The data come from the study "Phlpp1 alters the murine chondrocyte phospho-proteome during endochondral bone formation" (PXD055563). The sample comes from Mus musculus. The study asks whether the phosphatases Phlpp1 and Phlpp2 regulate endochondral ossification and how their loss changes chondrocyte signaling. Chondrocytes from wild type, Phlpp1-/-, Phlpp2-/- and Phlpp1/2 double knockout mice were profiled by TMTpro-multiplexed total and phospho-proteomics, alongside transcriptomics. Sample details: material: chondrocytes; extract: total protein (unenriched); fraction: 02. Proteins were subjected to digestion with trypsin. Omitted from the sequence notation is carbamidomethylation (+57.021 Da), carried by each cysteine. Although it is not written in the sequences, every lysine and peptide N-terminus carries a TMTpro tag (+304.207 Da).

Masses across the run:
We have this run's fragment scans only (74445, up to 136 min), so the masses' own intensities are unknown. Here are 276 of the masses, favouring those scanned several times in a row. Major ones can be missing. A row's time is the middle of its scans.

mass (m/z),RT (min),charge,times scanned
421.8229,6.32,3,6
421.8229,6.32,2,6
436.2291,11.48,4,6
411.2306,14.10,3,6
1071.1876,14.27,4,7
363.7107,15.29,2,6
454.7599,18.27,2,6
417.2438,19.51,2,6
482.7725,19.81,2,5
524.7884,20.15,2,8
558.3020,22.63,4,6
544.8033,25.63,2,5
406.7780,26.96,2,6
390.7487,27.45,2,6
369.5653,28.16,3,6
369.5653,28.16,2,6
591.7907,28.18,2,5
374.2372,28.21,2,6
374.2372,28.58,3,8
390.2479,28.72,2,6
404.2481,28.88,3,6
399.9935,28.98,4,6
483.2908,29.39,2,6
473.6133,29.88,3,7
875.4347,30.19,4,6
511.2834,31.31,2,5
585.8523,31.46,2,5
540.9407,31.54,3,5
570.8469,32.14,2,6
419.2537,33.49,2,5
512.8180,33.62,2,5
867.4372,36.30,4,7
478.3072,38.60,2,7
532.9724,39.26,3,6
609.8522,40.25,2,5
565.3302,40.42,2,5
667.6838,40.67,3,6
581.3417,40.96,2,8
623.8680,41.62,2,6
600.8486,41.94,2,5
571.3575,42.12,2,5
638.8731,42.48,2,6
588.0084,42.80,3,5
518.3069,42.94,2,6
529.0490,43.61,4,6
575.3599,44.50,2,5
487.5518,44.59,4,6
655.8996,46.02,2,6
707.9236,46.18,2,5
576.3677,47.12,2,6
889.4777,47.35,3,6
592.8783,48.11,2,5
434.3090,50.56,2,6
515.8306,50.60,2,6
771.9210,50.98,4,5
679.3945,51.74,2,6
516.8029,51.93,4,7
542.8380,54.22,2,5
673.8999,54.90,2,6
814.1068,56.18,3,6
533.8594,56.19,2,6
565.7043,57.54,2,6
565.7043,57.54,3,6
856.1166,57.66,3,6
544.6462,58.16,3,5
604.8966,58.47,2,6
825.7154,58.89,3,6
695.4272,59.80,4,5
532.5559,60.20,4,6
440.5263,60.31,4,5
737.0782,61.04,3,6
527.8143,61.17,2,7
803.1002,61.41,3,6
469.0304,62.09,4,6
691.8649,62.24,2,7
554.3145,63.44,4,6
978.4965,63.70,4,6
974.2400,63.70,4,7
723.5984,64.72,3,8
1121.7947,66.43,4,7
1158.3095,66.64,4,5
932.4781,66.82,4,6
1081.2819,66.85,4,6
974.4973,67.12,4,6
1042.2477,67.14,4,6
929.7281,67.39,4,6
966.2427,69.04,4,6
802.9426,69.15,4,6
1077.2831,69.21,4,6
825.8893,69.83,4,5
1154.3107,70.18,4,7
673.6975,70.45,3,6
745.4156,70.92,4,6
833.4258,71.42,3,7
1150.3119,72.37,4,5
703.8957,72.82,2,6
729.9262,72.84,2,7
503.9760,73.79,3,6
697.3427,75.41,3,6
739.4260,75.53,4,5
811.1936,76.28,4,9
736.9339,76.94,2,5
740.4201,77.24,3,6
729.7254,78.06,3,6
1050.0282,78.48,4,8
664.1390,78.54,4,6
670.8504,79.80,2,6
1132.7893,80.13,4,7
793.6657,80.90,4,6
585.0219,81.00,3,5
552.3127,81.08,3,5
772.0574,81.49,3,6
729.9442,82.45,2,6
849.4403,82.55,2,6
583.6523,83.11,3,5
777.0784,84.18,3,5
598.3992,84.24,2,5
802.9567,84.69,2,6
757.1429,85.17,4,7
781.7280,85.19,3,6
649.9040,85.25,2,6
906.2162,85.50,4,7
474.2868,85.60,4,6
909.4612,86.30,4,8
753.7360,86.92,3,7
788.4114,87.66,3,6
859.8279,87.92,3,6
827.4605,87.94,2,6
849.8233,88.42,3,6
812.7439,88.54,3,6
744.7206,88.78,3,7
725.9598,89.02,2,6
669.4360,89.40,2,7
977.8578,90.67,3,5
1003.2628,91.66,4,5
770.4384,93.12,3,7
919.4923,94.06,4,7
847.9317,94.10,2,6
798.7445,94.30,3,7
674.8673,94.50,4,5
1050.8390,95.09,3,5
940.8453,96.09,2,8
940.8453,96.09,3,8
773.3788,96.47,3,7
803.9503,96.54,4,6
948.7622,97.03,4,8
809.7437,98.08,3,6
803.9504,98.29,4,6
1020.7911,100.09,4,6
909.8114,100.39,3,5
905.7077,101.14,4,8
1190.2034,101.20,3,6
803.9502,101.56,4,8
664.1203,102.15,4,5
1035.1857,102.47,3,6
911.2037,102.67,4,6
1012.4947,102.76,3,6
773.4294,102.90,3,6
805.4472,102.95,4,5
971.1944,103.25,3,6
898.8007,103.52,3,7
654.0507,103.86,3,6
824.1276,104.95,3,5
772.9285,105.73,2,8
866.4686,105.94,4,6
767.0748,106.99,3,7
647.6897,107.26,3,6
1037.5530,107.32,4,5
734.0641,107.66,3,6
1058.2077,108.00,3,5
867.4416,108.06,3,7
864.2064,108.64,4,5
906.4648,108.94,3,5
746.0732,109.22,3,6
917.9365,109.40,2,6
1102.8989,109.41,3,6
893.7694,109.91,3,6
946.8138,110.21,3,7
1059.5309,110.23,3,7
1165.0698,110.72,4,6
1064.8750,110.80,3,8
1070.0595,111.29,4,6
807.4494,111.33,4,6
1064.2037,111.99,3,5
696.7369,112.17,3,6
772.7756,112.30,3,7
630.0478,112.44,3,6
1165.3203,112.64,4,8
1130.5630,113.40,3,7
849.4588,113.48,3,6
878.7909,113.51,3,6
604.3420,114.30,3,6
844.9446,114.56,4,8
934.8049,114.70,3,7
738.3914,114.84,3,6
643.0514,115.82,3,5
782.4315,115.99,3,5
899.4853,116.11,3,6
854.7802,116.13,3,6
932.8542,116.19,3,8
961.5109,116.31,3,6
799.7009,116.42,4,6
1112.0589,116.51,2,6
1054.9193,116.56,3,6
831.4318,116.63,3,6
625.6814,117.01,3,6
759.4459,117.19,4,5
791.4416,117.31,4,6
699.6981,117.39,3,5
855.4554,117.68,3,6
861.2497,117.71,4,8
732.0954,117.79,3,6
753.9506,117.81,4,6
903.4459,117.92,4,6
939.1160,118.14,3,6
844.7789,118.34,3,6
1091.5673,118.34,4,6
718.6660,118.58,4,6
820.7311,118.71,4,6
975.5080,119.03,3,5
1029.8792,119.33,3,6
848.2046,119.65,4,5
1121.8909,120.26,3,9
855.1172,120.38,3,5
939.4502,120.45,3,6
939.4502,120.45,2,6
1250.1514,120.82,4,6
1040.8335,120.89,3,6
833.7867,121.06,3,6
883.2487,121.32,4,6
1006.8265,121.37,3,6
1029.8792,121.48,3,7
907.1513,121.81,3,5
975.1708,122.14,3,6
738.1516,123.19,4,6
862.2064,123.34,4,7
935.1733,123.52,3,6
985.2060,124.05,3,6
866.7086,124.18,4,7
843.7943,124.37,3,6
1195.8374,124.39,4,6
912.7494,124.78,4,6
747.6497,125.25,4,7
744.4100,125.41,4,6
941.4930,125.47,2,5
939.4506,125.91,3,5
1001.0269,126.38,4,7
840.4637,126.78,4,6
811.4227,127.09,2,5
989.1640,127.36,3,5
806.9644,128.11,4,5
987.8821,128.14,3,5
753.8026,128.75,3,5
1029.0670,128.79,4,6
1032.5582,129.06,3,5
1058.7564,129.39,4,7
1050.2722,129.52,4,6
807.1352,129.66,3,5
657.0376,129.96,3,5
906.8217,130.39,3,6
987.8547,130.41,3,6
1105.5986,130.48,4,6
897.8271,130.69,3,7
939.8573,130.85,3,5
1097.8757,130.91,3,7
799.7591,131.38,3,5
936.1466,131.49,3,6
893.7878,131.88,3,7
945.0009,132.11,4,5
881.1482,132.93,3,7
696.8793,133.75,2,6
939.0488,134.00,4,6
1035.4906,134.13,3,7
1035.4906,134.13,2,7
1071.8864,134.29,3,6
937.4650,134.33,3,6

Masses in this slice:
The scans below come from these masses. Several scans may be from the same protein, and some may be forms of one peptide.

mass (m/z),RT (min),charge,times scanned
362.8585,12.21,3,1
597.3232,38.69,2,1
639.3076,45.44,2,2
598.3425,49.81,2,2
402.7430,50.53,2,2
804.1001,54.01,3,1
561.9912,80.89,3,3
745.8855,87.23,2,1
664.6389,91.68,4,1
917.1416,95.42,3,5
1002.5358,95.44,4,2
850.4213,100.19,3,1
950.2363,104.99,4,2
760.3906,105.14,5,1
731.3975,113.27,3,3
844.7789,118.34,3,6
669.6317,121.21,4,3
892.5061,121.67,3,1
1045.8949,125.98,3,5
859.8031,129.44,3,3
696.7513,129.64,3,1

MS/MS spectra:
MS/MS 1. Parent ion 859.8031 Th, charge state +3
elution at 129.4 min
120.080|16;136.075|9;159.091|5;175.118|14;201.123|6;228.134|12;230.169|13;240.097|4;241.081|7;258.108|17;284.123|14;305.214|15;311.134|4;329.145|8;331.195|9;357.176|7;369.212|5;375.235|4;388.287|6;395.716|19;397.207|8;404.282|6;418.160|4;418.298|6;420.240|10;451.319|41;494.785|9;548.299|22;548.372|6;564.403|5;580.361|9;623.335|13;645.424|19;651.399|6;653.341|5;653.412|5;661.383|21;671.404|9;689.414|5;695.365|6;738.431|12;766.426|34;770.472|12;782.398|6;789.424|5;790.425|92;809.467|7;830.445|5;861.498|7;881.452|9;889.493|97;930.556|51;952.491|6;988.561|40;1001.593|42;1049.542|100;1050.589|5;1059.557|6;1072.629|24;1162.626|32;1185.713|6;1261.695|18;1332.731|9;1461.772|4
Leading candidate: DQLEVVQEAVLPADIMFSLR (prob. 99%)
Protein: Chondroitin sulfate proteoglycan 4 (Cspg4, Q8VHY0)
Matched peaks:
175.118	y1 +R
375.235	y3 +SL
653.341	y5 +MF
766.426	y6 +I
881.452	y7 +D
952.491	y8 +A
1049.542	y9 +P
1162.626	y10 +L
1261.695	y11 +V
1332.731	y12 +A
1461.772	y13 +E
420.240	b1 +D
548.299	b2 +Q
661.383	b3 +L
790.425	b4 +E
889.493	b5 +V
988.561	b6 +V
861.498	a5
201.123	internal SL
228.134	internal VQ
240.097	internal QE-H2O
258.108	internal QE
284.123	internal PAD
311.134	internal QEA-H2O
329.145	internal QEA
357.176	internal VQE
397.207	internal LPAD
120.080	immonium F
305.214	cleaved tag
Likely co-fragmented peptide: SPISVAAAAIYMASQASAEK [z=3] - y1 451.319, y2 580.361, y3 651.399, b4 689.414, y4 738.431, y5 809.467, b7 930.556, b8 1001.593, b9 1072.629, b10 1185.713

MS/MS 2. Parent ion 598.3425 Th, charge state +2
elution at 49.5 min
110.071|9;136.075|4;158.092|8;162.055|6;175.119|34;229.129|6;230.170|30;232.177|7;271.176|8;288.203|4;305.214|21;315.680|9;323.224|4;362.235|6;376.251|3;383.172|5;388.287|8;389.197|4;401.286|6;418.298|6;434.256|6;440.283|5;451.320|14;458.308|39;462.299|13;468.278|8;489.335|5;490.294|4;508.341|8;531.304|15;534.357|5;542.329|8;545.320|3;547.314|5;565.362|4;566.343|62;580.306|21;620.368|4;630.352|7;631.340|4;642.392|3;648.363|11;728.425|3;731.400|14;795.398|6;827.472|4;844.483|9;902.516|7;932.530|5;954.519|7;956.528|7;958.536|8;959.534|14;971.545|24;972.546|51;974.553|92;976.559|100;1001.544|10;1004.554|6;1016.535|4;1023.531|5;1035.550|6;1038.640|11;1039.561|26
Leading candidate: GQGTM(ox)LLR (prob. 99%)
Protein: Chondroitin sulfate proteoglycan 4 (Cspg4, Q8VHY0)
Matched peaks:
175.119	y1 +R
288.203	y2 +L
401.286	y3 +L
362.235	b1 +G
490.294	b2 +Q
547.314	b3 +G
648.363	b4 +T
795.398	b5 +M(ox)
158.092	y1-NH3
271.176	y2-NH3
642.392	y6-CH4SO
630.352	b4-H2O
631.340	b4-NH3
731.400	b5-CH4SO
844.483	b6-CH4SO
462.299	a2
620.368	a4
566.343	parent-CH4SO 2+
305.214	cleaved tag

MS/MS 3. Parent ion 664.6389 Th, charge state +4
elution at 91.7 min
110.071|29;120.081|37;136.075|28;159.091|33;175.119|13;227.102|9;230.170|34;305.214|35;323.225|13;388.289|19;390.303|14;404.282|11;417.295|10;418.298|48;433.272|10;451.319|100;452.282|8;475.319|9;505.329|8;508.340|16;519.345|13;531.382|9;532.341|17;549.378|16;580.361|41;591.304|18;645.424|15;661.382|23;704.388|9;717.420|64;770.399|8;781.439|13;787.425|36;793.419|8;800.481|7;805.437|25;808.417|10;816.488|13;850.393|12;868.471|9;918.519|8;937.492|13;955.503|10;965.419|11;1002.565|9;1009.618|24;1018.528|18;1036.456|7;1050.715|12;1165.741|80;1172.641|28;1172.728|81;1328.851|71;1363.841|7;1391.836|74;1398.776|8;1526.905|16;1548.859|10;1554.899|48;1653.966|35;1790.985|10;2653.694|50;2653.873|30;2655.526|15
Leading candidate: LSLKDPEYVWVHEK (prob. 99%)
Protein: Probable ATP-dependent RNA helicase DDX10 (Ddx10, Q80Y44)
Matched peaks:
451.319	y1 +K
580.361	y2 +E
717.420	y3 +H
816.488	y4 +V
1002.565	y5 +W
418.298	b1 +L
505.329	b2 +S
1050.715	b4 +LK
1165.741	b5 +D
1391.836	b7 +PE
1554.899	b8 +Y
1653.966	b9 +V
390.303	a1
1363.841	a7
1526.905	a8
2655.526	parent
227.102	internal PE
110.071	immonium H
136.075	immonium Y
159.091	immonium W
305.214	cleaved tag

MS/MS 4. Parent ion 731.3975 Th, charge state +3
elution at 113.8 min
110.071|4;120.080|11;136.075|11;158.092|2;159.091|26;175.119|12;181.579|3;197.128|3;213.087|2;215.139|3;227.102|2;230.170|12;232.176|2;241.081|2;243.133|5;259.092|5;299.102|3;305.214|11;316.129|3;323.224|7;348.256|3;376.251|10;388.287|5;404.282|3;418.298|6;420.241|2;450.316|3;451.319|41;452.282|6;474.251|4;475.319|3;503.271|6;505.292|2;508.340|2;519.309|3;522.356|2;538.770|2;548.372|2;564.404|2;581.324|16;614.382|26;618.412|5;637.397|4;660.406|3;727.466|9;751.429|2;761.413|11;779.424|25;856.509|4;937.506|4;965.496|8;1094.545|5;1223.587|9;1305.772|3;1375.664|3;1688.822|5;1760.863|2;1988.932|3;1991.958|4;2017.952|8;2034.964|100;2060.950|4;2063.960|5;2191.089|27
Leading candidate: FEPTWEELELYK (prob. 99%)
Protein: GDP-fucose protein O-fucosyltransferase 2 (Pofut2, Q8VHI3)
Matched peaks:
451.319	y1 +K
614.382	y2 +Y
727.466	y3 +L
856.509	y4 +E
452.282	b1 +F
581.324	b2 +E
779.424	b4 +PT
965.496	b5 +W
1094.545	b6 +E
1223.587	b7 +E
420.241	y4-NH3 2+
761.413	b4-H2O
751.429	a4
937.506	a5
120.080	immonium F
136.075	immonium Y
159.091	immonium W
305.214	cleaved tag

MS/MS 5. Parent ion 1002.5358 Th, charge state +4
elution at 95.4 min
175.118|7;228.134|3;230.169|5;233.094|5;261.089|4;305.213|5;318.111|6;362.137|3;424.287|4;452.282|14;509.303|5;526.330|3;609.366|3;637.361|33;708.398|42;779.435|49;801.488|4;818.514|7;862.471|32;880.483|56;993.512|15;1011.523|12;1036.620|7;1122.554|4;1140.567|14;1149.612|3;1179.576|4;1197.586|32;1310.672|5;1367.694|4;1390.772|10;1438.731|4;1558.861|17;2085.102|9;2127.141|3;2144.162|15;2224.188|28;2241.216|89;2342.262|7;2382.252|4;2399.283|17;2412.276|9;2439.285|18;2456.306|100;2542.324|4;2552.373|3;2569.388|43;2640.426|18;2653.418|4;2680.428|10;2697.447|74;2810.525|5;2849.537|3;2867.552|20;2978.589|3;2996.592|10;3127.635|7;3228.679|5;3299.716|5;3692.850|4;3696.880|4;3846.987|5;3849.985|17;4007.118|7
Leading candidate: FGQAATMEGIGAIGGTPPAFNRPAPGAEFAPNKR (prob. 99%)
Protein: Non-POU domain-containing octamer-binding protein (Nono, Q99K48)
Matched peaks:
175.118	y1 +R
818.514	y4 +PNK
1036.620	y6 +FA
1390.772	y10
1558.861	y12 +PA
2144.162	y17
2241.216	y18 +P
2342.262	y19 +T
2399.283	y20 +G
2456.306	y21 +G
2569.388	y22 +I
2640.426	y23 +A
2697.447	y24 +G
2810.525	y25 +I
2867.552	y26 +G
2996.592	y27 +E
3127.635	y28 +M
3228.679	y29 +T
3299.716	y30 +A
452.282	b1 +F
509.303	b2 +G
637.361	b3 +Q
708.398	b4 +A
779.435	b5 +A
880.483	b6 +T
1011.523	b7 +M
1140.567	b8 +E
1197.586	b9 +G
1310.672	b10 +I
1367.694	b11 +G
1438.731	b12 +A
801.488	y4-NH3
2127.141	y17-NH3
2224.188	y18-NH3
2382.252	y20-NH3
2439.285	y21-NH3
2552.373	y22-NH3
2680.428	y24-NH3
2849.537	y26-H2O
2978.589	y27-H2O
862.471	b6-H2O
993.512	b7-H2O
1122.554	b8-H2O
1179.576	b9-H2O
424.287	a1
609.366	a3
4007.118	parent
228.134	internal GIG
233.094	internal TM
261.089	internal ME
318.111	internal MEG
362.137	internal TME
305.213	cleaved tag

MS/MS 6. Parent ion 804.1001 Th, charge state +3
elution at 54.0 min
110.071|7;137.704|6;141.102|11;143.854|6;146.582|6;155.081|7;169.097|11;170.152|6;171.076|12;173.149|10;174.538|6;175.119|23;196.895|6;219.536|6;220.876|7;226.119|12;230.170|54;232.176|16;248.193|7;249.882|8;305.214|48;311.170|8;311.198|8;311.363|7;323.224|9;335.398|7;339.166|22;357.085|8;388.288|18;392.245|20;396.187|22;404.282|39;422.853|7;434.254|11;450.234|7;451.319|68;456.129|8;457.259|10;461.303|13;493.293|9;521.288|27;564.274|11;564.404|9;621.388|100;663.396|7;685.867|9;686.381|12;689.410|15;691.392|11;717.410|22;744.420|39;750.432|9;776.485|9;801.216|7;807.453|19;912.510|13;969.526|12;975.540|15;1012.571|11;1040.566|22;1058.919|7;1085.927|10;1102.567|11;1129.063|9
Leading candidate: VGP(ox)P(ox)GPAGAP(ox)GPAGPAGEP(ox)GK (prob. 70%)
Protein: Collagen alpha-2(V) chain (Col5a2, Q3U962), if the peptide is right
Matched peaks:
451.319	y1 +K
621.388	y3 +P(ox)G
311.198	y3 2+
750.432	y4 +E
807.453	y5 +G
975.540	y7 +PA
685.867	y12 2+
404.282	b1 +V
461.303	b2 +G
744.420	b5 +P(ox)P(ox)G
912.510	b7 +PA
969.526	b8 +G
1040.566	b9 +A
1012.571	a9
226.119	internal GPA
339.166	internal P(ox)GPA
396.187	internal P(ox)GPAG
305.214	cleaved tag

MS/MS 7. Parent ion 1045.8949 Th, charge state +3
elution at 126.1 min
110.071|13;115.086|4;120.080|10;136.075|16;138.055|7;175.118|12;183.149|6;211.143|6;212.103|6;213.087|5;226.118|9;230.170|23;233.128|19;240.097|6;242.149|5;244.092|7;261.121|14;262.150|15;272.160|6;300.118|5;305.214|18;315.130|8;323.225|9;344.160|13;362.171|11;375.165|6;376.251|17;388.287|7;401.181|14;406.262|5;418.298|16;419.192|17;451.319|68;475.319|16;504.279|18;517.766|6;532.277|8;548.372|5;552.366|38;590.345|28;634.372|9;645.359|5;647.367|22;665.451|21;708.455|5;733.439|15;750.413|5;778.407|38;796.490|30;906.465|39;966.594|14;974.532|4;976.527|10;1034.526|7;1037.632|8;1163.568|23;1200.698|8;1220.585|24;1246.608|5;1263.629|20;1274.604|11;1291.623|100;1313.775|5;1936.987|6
Leading candidate: AVDGMQQEGAPYTGILYAGIMLTK (prob. 99%)
Protein: Trifunctional purine biosynthetic protein adenosine-3 (Gart, Q64737)
Matched peaks:
451.319	y1 +K
552.366	y2 +T
665.451	y3 +L
796.490	y4 +M
966.594	y6 +GI
1037.632	y7 +A
1200.698	y8 +Y
1313.775	y9 +L
376.251	b1 +A
475.319	b2 +V
590.345	b3 +D
647.367	b4 +G
778.407	b5 +M
906.465	b6 +Q
1034.526	b7 +Q
1163.568	b8 +E
1220.585	b9 +G
1291.623	b10 +A
733.439	y11-H2O 2+
1274.604	b10-NH3
750.413	a5
1263.629	a10
226.118	internal GAP
233.128	internal PY-CO
242.149	internal AGI
261.121	internal PY
272.160	internal TGI
315.130	internal QEG
344.160	internal PYT-H2O
362.171	internal PYT
419.192	internal PYTG
532.277	internal PYTGI
645.359	internal PYTGIL
136.075	immonium Y
305.214	cleaved tag

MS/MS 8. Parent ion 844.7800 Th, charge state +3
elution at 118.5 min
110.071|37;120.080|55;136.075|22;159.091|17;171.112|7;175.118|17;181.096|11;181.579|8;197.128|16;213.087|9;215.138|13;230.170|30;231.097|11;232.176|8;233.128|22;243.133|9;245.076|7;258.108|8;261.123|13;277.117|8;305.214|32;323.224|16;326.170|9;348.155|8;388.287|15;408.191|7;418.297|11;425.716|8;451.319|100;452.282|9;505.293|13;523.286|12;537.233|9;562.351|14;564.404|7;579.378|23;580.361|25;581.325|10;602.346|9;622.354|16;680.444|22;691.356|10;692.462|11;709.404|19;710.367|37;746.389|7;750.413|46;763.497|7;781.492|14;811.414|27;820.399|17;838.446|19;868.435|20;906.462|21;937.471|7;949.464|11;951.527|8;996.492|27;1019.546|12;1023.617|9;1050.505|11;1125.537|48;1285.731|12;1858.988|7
Leading candidate: FEETGQELTELLEEEK (prob. 99%)
Protein: ADP-ribosylation factor-like protein 3 (Arl3, Q9WUL7)
Matched peaks:
451.319	y1 +K
580.361	y2 +E
709.404	y3 +E
838.446	y4 +E
951.527	y5 +L
452.282	b1 +F
581.325	b2 +E
710.367	b3 +E
811.414	b4 +T
868.435	b5 +G
996.492	b6 +Q
1125.537	b7 +E
562.351	y2-H2O
120.080	immonium F
305.214	cleaved tag

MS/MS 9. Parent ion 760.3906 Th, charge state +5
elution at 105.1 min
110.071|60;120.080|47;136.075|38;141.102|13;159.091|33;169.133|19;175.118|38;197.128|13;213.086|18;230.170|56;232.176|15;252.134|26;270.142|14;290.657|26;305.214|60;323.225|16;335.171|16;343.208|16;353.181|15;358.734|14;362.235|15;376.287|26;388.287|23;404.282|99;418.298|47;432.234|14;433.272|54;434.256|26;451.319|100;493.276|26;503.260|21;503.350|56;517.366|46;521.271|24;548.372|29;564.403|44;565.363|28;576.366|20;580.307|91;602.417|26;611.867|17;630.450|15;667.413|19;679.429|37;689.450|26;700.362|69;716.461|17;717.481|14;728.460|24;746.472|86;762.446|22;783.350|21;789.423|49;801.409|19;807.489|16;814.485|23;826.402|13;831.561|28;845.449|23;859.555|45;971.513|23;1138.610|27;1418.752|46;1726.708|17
Leading candidate: GAM(ox)PPAPVPPGTPAPPGPATMMPDGTLGLTPPTTER (prob. 90%)
Protein: Non-POU domain-containing octamer-binding protein (Nono, Q99K48)
Matched peaks:
175.118	y1 +R
700.362	y6
801.409	y7 +T
971.513	y9 +GL
362.235	b1 +G
433.272	b2 +A
580.307	b3 +M(ox)
845.449	b6 +PPA
305.214	cleaved tag

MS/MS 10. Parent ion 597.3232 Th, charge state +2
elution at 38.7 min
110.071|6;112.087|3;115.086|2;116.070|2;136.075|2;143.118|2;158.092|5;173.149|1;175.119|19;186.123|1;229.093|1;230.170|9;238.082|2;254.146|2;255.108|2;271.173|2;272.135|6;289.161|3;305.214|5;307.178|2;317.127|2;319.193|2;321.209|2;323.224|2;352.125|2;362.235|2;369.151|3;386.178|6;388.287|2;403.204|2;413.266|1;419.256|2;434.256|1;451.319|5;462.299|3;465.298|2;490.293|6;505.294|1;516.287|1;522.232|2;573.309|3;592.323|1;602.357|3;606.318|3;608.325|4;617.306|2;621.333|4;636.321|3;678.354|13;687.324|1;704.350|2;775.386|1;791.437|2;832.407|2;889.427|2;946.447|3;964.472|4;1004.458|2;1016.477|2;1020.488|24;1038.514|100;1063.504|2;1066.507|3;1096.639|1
Leading candidate: GGAMGINNR (prob. 99%)
Protein: Non-POU domain-containing octamer-binding protein (Nono, Q99K48)
Matched peaks:
175.119	y1 +R
289.161	y2 +N
403.204	y3 +N
516.287	y4 +I
573.309	y5 +G
704.350	y6 +M
775.386	y7 +A
832.407	y8 +G
362.235	b1 +G
419.256	b2 +G
490.293	b3 +A
621.333	b4 +M
678.354	b5 +G
791.437	b6 +I
158.092	y1-NH3
272.135	y2-NH3
386.178	y3-NH3
687.324	y6-NH3
462.299	a3
317.127	internal GAMG
112.087	immonium R-NH3
305.214	cleaved tag

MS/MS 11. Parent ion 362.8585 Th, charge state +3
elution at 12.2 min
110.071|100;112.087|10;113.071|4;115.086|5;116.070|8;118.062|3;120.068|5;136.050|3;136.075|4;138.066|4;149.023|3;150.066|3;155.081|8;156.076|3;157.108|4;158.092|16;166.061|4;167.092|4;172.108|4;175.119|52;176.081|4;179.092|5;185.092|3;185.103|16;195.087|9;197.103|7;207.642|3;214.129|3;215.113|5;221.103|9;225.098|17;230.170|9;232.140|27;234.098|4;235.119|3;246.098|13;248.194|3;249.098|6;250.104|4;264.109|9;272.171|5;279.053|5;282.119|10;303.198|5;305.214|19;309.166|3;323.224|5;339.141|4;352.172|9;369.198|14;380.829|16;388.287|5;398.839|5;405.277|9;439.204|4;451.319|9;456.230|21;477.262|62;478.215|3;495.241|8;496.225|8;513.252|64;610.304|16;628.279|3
Leading candidate: GDPGSHGR (prob. 99%)
Protein: Collagen alpha-2(V) chain (Col5a2, Q3U962)
Matched peaks:
175.119	y1 +R
232.140	y2 +G
369.198	y3 +H
185.103	y3 2+
456.230	y4 +S
513.252	y5 +G
610.304	y6 +P
477.262	b2 +GD
157.108	y1-H2O
158.092	y1-NH3
214.129	y2-H2O
215.113	y2-NH3
352.172	y3-NH3
439.204	y4-NH3
495.241	y5-H2O
496.225	y5-NH3
155.081	internal PG
167.092	internal HG-CO
195.087	internal HG
197.103	internal SH-CO
225.098	internal SH
264.109	internal GSH-H2O
282.119	internal GSH
339.141	internal GSHG
110.071	immonium H
112.087	immonium R-NH3
305.214	cleaved tag

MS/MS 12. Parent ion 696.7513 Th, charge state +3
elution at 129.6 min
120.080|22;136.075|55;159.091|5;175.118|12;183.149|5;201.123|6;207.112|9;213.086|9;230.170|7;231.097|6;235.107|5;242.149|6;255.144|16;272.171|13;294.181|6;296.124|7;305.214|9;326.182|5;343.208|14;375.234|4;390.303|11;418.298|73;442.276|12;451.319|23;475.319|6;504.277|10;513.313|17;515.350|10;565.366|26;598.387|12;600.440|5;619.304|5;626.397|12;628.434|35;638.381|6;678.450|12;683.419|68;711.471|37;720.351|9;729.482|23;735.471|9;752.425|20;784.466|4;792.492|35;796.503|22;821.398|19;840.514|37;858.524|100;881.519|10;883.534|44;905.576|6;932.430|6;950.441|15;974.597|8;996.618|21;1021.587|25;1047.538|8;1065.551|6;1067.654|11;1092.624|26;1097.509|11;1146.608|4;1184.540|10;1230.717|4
Leading candidate: LPITEYALSLGLAVAPR (prob. 99%)
Protein: Probable ATP-dependent RNA helicase DDX10 (Ddx10, Q80Y44)
Matched peaks:
175.118	y1 +R
272.171	y2 +P
343.208	y3 +A
442.276	y4 +V
513.313	y5 +A
626.397	y6 +L
683.419	y7 +G
796.503	y8 +L
883.534	y9 +S
996.618	y10 +L
1067.654	y11 +A
1230.717	y12 +Y
418.298	b1 +L
515.350	b2 +P
628.434	b3 +I
729.482	b4 +T
858.524	b5 +E
1021.587	b6 +Y
1092.624	b7 +A
255.144	y2-NH3
326.182	y3-NH3
711.471	b4-H2O
840.514	b5-H2O
390.303	a1
600.440	a3
201.123	internal LS
207.112	internal YA-CO
213.086	internal TE-H2O
231.097	internal TE
235.107	internal YA
242.149	internal GLA
136.075	immonium Y
305.214	cleaved tag
Likely co-fragmented peptide: LFIGGLSFETTDESLR [z=3] - y3 375.234, y4 504.277, b2 565.366, y5 619.304, b3 678.450, y6 720.351, b4 735.471, b5 792.492, y7 821.398, b6 905.576, y8 950.441, y9 1097.509, y10 1184.540

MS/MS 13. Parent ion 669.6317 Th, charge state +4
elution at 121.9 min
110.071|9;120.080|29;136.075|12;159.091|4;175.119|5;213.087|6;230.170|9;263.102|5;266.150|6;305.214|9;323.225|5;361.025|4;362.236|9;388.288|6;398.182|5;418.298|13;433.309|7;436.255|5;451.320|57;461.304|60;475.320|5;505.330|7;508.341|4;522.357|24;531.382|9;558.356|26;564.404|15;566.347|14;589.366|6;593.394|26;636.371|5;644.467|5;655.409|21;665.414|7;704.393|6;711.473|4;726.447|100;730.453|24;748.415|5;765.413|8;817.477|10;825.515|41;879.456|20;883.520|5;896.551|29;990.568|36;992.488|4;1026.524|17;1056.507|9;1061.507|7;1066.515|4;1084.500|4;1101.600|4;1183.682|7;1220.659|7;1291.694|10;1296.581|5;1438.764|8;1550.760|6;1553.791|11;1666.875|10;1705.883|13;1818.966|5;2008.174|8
Leading candidate: GVPPAVALLDFATEPYHAAK (prob. 99%)
Protein: Chondroitin sulfate proteoglycan 4 (Cspg4, Q8VHY0)
Matched peaks:
451.320	y1 +K
522.357	y2 +A
593.394	y3 +A
730.453	y4 +H
990.568	y6 +PY
1220.659	y8 +TE
1291.694	y9 +A
1438.764	y10 +F
1553.791	y11 +D
1666.875	y12 +L
362.236	b1 +G
461.304	b2 +V
558.356	b3 +P
655.409	b4 +P
726.447	b5 +A
825.515	b6 +V
896.551	b7 +A
505.330	y2-NH3
1101.600	y7-H2O
433.309	a2
263.102	internal DF
266.150	internal PPA
398.182	internal PYH
436.255	internal PPAVA
110.071	immonium H
120.080	immonium F
136.075	immonium Y
305.214	cleaved tag

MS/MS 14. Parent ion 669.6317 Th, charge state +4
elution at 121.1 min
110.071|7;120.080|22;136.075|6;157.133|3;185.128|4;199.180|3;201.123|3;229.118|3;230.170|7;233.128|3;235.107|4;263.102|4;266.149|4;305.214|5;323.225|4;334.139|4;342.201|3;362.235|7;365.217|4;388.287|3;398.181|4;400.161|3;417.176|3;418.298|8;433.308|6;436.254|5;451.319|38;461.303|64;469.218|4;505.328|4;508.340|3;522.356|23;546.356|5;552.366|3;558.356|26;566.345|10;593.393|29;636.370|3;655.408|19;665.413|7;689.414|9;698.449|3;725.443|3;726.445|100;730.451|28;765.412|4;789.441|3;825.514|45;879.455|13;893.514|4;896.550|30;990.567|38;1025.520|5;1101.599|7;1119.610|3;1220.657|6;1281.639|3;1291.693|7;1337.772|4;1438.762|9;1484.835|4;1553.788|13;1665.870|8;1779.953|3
Same precursor as scan 13. The peaks in common include that scan's y2, y3, y4, y6, y8, y9, y10 and y11.
Leading candidate: GVPPAVALLDFATEPYHAAK (prob. 99%)
Protein: Chondroitin sulfate proteoglycan 4 (Cspg4, Q8VHY0)
Matched peaks:
451.319	y1 +K
522.356	y2 +A
593.393	y3 +A
730.451	y4 +H
893.514	y5 +Y
990.567	y6 +P
1119.610	y7 +E
1220.657	y8 +T
1291.693	y9 +A
1438.762	y10 +F
1553.788	y11 +D
1779.953	y13 +LL
362.235	b1 +G
461.303	b2 +V
558.356	b3 +P
655.408	b4 +P
726.445	b5 +A
825.514	b6 +V
896.550	b7 +A
505.328	y2-NH3
1101.599	y7-H2O
433.308	a2
698.449	a5
157.133	internal AL-CO
185.128	internal AL
201.123	internal LD-CO
229.118	internal LD
235.107	internal DF-CO
263.102	internal DF
266.149	internal PPA
334.139	internal DFA
342.201	internal LLD
365.217	internal VPPA
398.181	internal PYH
436.254	internal PPAVA
469.218	internal PYHA
110.071	immonium H
120.080	immonium F
136.075	immonium Y
305.214	cleaved tag

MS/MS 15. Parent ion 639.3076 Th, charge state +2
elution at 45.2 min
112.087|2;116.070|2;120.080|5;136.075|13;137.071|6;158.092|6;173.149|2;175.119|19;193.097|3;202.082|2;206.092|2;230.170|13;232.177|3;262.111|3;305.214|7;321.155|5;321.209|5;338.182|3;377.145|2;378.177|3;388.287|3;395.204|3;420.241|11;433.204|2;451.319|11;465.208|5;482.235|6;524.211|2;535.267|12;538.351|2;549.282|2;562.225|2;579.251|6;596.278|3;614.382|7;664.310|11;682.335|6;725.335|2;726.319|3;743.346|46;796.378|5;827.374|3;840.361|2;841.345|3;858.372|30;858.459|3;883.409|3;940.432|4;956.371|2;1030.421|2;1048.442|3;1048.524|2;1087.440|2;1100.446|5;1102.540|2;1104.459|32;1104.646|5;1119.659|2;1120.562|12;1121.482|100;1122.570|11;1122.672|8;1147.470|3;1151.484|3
Leading candidate: DDFNSGYR (prob. 99%)
Protein: Eukaryotic translation initiation factor 4H (Eif4h, Q9WUK2)
Matched peaks:
175.119	y1 +R
338.182	y2 +Y
395.204	y3 +G
482.235	y4 +S
596.278	y5 +N
743.346	y6 +F
858.372	y7 +D
420.241	b1 +D
535.267	b2 +D
682.335	b3 +F
796.378	b4 +N
883.409	b5 +S
940.432	b6 +G
158.092	y1-NH3
321.155	y2-NH3
378.177	y3-NH3
465.208	y4-NH3
579.251	y5-NH3
725.335	y6-H2O
726.319	y6-NH3
840.361	y7-H2O
841.345	y7-NH3
202.082	internal NS
377.145	internal DFN
112.087	immonium R-NH3
120.080	immonium F
136.075	immonium Y
305.214	cleaved tag

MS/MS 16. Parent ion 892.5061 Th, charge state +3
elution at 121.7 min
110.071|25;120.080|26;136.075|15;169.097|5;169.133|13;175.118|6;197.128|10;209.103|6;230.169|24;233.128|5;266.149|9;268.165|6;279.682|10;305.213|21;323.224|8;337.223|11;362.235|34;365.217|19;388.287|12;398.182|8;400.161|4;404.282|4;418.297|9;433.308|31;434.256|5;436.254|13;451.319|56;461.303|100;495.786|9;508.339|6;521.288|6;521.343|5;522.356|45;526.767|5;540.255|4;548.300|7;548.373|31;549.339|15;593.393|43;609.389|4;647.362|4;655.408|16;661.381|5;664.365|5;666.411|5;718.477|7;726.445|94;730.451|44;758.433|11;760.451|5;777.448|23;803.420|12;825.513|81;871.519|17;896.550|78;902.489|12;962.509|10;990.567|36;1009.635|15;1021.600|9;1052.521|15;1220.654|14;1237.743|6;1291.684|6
The same neutral mass as scan 13, at another charge and at about the same time. Shared peaks include scan 13's b7, y1, y2, y3, y4, y6, y8 and y9.
Leading candidate: GVPPAVALLDFATEPYHAAK (prob. 99%)
Protein: Chondroitin sulfate proteoglycan 4 (Cspg4, Q8VHY0)
Matched peaks:
451.319	y1 +K
522.356	y2 +A
593.393	y3 +A
730.451	y4 +H
990.567	y6 +PY
495.786	y6 2+
1220.654	y8 +TE
1291.684	y9 +A
362.235	b1 +G
461.303	b2 +V
655.408	b4 +PP
726.445	b5 +A
825.513	b6 +V
896.550	b7 +A
1009.635	b8 +L
1237.743	b10 +LD
433.308	a2
169.097	internal PA
169.133	internal VP-CO
197.128	internal VP
209.103	internal HA
266.149	internal PPA
268.165	internal PAV
365.217	internal VPPA
398.182	internal PYH
436.254	internal PPAVA
540.255	internal PYHAA
549.339	internal PPAVAL
110.071	immonium H
120.080	immonium F
136.075	immonium Y
305.213	cleaved tag

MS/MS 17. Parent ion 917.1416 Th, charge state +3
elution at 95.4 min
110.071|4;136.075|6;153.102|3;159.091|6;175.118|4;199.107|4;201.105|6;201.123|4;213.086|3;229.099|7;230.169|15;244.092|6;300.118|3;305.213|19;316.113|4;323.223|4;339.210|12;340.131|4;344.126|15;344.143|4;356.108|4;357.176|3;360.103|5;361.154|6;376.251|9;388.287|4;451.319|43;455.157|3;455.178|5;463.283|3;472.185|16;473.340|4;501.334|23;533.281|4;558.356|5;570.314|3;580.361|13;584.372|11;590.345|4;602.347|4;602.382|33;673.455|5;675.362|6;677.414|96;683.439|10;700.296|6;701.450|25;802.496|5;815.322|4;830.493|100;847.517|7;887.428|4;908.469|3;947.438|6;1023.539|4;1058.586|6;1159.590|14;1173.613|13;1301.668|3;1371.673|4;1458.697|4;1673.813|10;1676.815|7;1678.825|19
Leading candidate: PVTVEPMDQLDDEEGLPEK (prob. 99%)
Protein: Non-POU domain-containing octamer-binding protein (Nono, Q99K48)
Matched peaks:
451.319	y1 +K
580.361	y2 +E
677.414	y3 +P
339.210	y3 2+
847.517	y5 +GL
501.334	b2 +PV
602.382	b3 +T
701.450	b4 +V
830.493	b5 +E
1058.586	b7 +PM
1173.613	b8 +D
1301.668	b9 +Q
1673.813	y12-H2O
584.372	b3-H2O
683.439	b4-H2O
473.340	a2
673.455	a4
802.496	a5
201.105	internal PM-CO
201.123	internal VT
229.099	internal PM
244.092	internal DQ
316.113	internal EEG
344.126	internal PMD
344.143	internal LDD
357.176	internal DQL
360.103	internal DDE
472.185	internal PMDQ
700.296	internal PMDQLD
305.213	cleaved tag

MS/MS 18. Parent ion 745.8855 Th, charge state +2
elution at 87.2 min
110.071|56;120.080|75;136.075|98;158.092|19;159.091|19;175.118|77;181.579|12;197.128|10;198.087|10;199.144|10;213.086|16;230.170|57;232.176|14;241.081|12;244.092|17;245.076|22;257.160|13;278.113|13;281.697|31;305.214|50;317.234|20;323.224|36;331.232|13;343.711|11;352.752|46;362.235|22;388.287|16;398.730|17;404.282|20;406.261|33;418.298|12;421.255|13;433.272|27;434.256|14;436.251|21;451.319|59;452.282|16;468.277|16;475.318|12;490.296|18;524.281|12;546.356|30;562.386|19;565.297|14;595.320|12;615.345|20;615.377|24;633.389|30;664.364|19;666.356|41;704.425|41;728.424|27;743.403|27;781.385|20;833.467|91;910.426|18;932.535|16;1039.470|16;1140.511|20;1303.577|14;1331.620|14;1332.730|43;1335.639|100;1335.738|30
Leading candidate: MEVYNEFVR (prob. 90%)
Protein: Probable ATP-dependent RNA helicase DDX10 (Ddx10, Q80Y44)
Matched peaks:
175.118	y1 +R
421.255	y3 +FV
436.251	b1 +M
565.297	b2 +E
664.364	b3 +V
158.092	y1-NH3
257.160	y2-NH3
120.080	immonium F
136.075	immonium Y
305.214	cleaved tag

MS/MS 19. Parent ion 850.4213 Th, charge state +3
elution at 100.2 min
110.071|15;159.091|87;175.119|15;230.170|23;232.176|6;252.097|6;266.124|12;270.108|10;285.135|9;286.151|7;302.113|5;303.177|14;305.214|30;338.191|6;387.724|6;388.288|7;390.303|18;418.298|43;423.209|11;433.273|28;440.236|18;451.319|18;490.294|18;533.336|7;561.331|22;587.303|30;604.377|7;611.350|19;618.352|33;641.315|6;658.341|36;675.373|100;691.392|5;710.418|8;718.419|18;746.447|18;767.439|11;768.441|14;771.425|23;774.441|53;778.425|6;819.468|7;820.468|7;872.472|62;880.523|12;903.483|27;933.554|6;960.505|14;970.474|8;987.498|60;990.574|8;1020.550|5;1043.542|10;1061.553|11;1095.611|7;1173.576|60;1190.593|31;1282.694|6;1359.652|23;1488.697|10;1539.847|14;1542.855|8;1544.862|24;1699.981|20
Leading candidate: QGAGGVEGTEWWDTLAFHQR (prob. 99%)
Protein: Chondroitin sulfate proteoglycan 4 (Cspg4, Q8VHY0)
Matched peaks:
175.119	y1 +R
303.177	y2 +Q
440.236	y3 +H
587.303	y4 +F
658.341	y5 +A
771.425	y6 +L
872.472	y7 +T
987.498	y8 +D
1173.576	y9 +W
1359.652	y10 +W
1488.697	y11 +E
433.273	b1 +Q
490.294	b2 +G
561.331	b3 +A
618.352	b4 +G
675.373	b5 +G
774.441	b6 +V
903.483	b7 +E
960.505	b8 +G
1061.553	b9 +T
1190.593	b10 +E
286.151	y2-NH3
423.209	y3-NH3
641.315	y5-NH3
970.474	y8-NH3
1043.542	b9-H2O
533.336	a3
746.447	a6
266.124	internal HQ
285.135	internal FH
302.113	internal WD
110.071	immonium H
159.091	immonium W
305.214	cleaved tag

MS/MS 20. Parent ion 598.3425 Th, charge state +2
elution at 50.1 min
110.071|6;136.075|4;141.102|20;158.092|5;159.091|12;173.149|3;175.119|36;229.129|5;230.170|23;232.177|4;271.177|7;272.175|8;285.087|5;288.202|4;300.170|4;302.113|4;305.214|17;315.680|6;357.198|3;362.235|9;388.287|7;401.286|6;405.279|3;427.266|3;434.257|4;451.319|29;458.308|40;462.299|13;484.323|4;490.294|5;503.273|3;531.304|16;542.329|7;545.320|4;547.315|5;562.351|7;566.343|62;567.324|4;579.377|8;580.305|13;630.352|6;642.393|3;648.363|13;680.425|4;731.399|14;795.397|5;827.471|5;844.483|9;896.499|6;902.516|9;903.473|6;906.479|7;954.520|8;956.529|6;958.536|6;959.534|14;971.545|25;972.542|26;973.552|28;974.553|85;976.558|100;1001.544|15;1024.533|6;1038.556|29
Same precursor as scan 2. The peaks in common include that scan's b1, b2, b3, b4, b5, y1, y2 and y3.
Leading candidate: GQGTM(ox)LLR (prob. 99%)
Protein: Chondroitin sulfate proteoglycan 4 (Cspg4, Q8VHY0)
Matched peaks:
175.119	y1 +R
288.202	y2 +L
401.286	y3 +L
362.235	b1 +G
490.294	b2 +Q
547.315	b3 +G
648.363	b4 +T
795.397	b5 +M(ox)
158.092	y1-NH3
271.177	y2-NH3
484.323	y4-CH4SO
642.393	y6-CH4SO
630.352	b4-H2O
731.399	b5-CH4SO
844.483	b6-CH4SO
462.299	a2
566.343	parent-CH4SO 2+
305.214	cleaved tag

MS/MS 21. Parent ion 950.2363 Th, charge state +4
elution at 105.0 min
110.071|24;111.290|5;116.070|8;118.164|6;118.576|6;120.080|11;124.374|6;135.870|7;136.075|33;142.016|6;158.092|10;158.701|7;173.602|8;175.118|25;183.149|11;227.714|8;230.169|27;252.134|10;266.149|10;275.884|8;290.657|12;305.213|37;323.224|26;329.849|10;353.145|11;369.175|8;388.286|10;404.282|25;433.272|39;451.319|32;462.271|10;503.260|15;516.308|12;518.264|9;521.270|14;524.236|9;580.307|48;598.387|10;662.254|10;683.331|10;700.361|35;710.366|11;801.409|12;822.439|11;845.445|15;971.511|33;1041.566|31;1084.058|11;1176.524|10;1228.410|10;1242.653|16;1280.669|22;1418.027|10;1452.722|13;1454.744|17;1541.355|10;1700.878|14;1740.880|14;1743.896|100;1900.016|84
Same neutral mass as scan 9, at another charge and at about the same time. The peaks in common include that scan's b2, b3, b6, y1, y6, y7 and y9.
Leading candidate: GAM(ox)PPAPVPPGTPAPPGPATMMPDGTLGLTPPTTER (prob. 90%)
Protein: Non-POU domain-containing octamer-binding protein (Nono, Q99K48)
Matched peaks:
175.118	y1 +R
700.361	y6
801.409	y7 +T
971.511	y9 +GL
1454.744	y14
433.272	b2 +GA
580.307	b3 +M(ox)
845.445	b6 +PPA
1041.566	b8 +PV
158.092	y1-NH3
683.331	y6-NH3
516.308	b3-CH4SO
252.134	internal PPG
266.149	internal PPA
462.271	internal PPAPV
521.270	internal PPGTPA
305.213	cleaved tag

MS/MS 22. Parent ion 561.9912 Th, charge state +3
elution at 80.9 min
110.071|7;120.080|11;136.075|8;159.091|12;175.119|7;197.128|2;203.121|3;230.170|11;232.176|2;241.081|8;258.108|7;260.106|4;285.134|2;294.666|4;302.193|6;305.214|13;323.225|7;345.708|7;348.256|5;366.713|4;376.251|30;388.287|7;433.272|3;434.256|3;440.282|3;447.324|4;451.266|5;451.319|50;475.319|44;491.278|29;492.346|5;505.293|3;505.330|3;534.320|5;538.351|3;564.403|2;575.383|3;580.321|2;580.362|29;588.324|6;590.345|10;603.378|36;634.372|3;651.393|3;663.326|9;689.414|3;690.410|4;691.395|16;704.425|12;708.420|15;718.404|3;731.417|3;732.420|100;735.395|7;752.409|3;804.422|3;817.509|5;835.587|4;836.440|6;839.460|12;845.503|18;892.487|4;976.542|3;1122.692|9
Leading candidate: AVQEIMQEK (prob. 99%)
Protein: Trifunctional purine biosynthetic protein adenosine-3 (Gart, Q64737)
Matched peaks:
451.319	y1 +K
580.362	y2 +E
708.420	y3 +Q
839.460	y4 +M
376.251	b1 +A
475.319	b2 +V
603.378	b3 +Q
732.420	b4 +E
845.503	b5 +I
976.542	b6 +M
690.410	y3-H2O
691.395	y3-NH3
345.708	y3-H2O 2+
348.256	a1
447.324	a2
575.383	a3
704.425	a4
817.509	a5
258.108	internal QE
260.106	internal MQ
305.214	cleaved tag
Likely co-fragmented peptide: QDDWTFHYLR [z=3] - y1 175.119, y3 451.266, y4 588.324, b3 663.326, y5 735.395, y6 836.440

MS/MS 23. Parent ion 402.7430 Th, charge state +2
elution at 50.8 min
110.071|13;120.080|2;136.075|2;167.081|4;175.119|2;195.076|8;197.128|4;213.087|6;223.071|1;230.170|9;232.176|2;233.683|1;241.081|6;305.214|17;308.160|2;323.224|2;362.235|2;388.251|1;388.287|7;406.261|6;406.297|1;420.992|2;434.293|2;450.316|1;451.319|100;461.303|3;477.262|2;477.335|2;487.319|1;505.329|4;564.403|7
Leading candidate: no peptide assigned

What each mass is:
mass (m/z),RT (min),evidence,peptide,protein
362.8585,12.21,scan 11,GDPGSHGR,Col5a2
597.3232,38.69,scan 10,GGAMGINNR,Nono
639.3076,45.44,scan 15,DDFNSGYR,Eif4h
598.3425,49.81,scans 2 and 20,GQGTM(ox)LLR,Cspg4
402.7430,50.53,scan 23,no label,-
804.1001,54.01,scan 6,VGP(ox)P(ox)GPAGAP(ox)GPAGPAGEP(ox)GK (uncertain),"Col5a2, if the peptide is right"
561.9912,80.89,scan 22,AVQEIMQEK,Gart
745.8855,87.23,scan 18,MEVYNEFVR,Ddx10
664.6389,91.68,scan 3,LSLKDPEYVWVHEK,Ddx10
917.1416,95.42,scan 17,PVTVEPMDQLDDEEGLPEK,Nono
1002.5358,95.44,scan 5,FGQAATMEGIGAIGGTPPAFNRPAPGAEFAPNKR,Nono
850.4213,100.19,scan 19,QGAGGVEGTEWWDTLAFHQR,Cspg4
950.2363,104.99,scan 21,GAM(ox)PPAPVPPGTPAPPGPATMMPDGTLGLTPPTTER,Nono
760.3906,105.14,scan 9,GAM(ox)PPAPVPPGTPAPPGPATMMPDGTLGLTPPTTER,Nono
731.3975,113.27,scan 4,FEPTWEELELYK,Pofut2
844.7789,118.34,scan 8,FEETGQELTELLEEEK,Arl3
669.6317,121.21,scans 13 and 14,GVPPAVALLDFATEPYHAAK,Cspg4
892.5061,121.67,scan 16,GVPPAVALLDFATEPYHAAK,Cspg4
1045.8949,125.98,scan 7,AVDGMQQEGAPYTGILYAGIMLTK,Gart
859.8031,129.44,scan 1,DQLEVVQEAVLPADIMFSLR,Cspg4
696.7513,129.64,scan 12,LPITEYALSLGLAVAPR,Ddx10

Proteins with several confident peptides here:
- Scans 1, 2, 13, 14, 16, 19 and 20: 4 peptides of Chondroitin sulfate proteoglycan 4 (Cspg4, Q8VHY0). These scans cover residues 268-275, 716-735, 1265-1284 and 2155-2174 of its 2327 residues.
- Scans 3, 12 and 18: 3 peptides of Probable ATP-dependent RNA helicase DDX10 (Ddx10, Q80Y44). These scans cover residues 266-279, 355-363 and 494-510 of its 875 residues.
- Scans 5, 9, 10, 17 and 21: 4 peptides of Non-POU domain-containing octamer-binding protein (Nono, Q99K48). These scans cover residues 223-241 and 392-470 of its 473 residues.
- Scans 7 and 22: 2 peptides of Trifunctional purine biosynthetic protein adenosine-3 (Gart, Q64737). These scans cover residues 170-178 and 258-281 of its 1010 residues.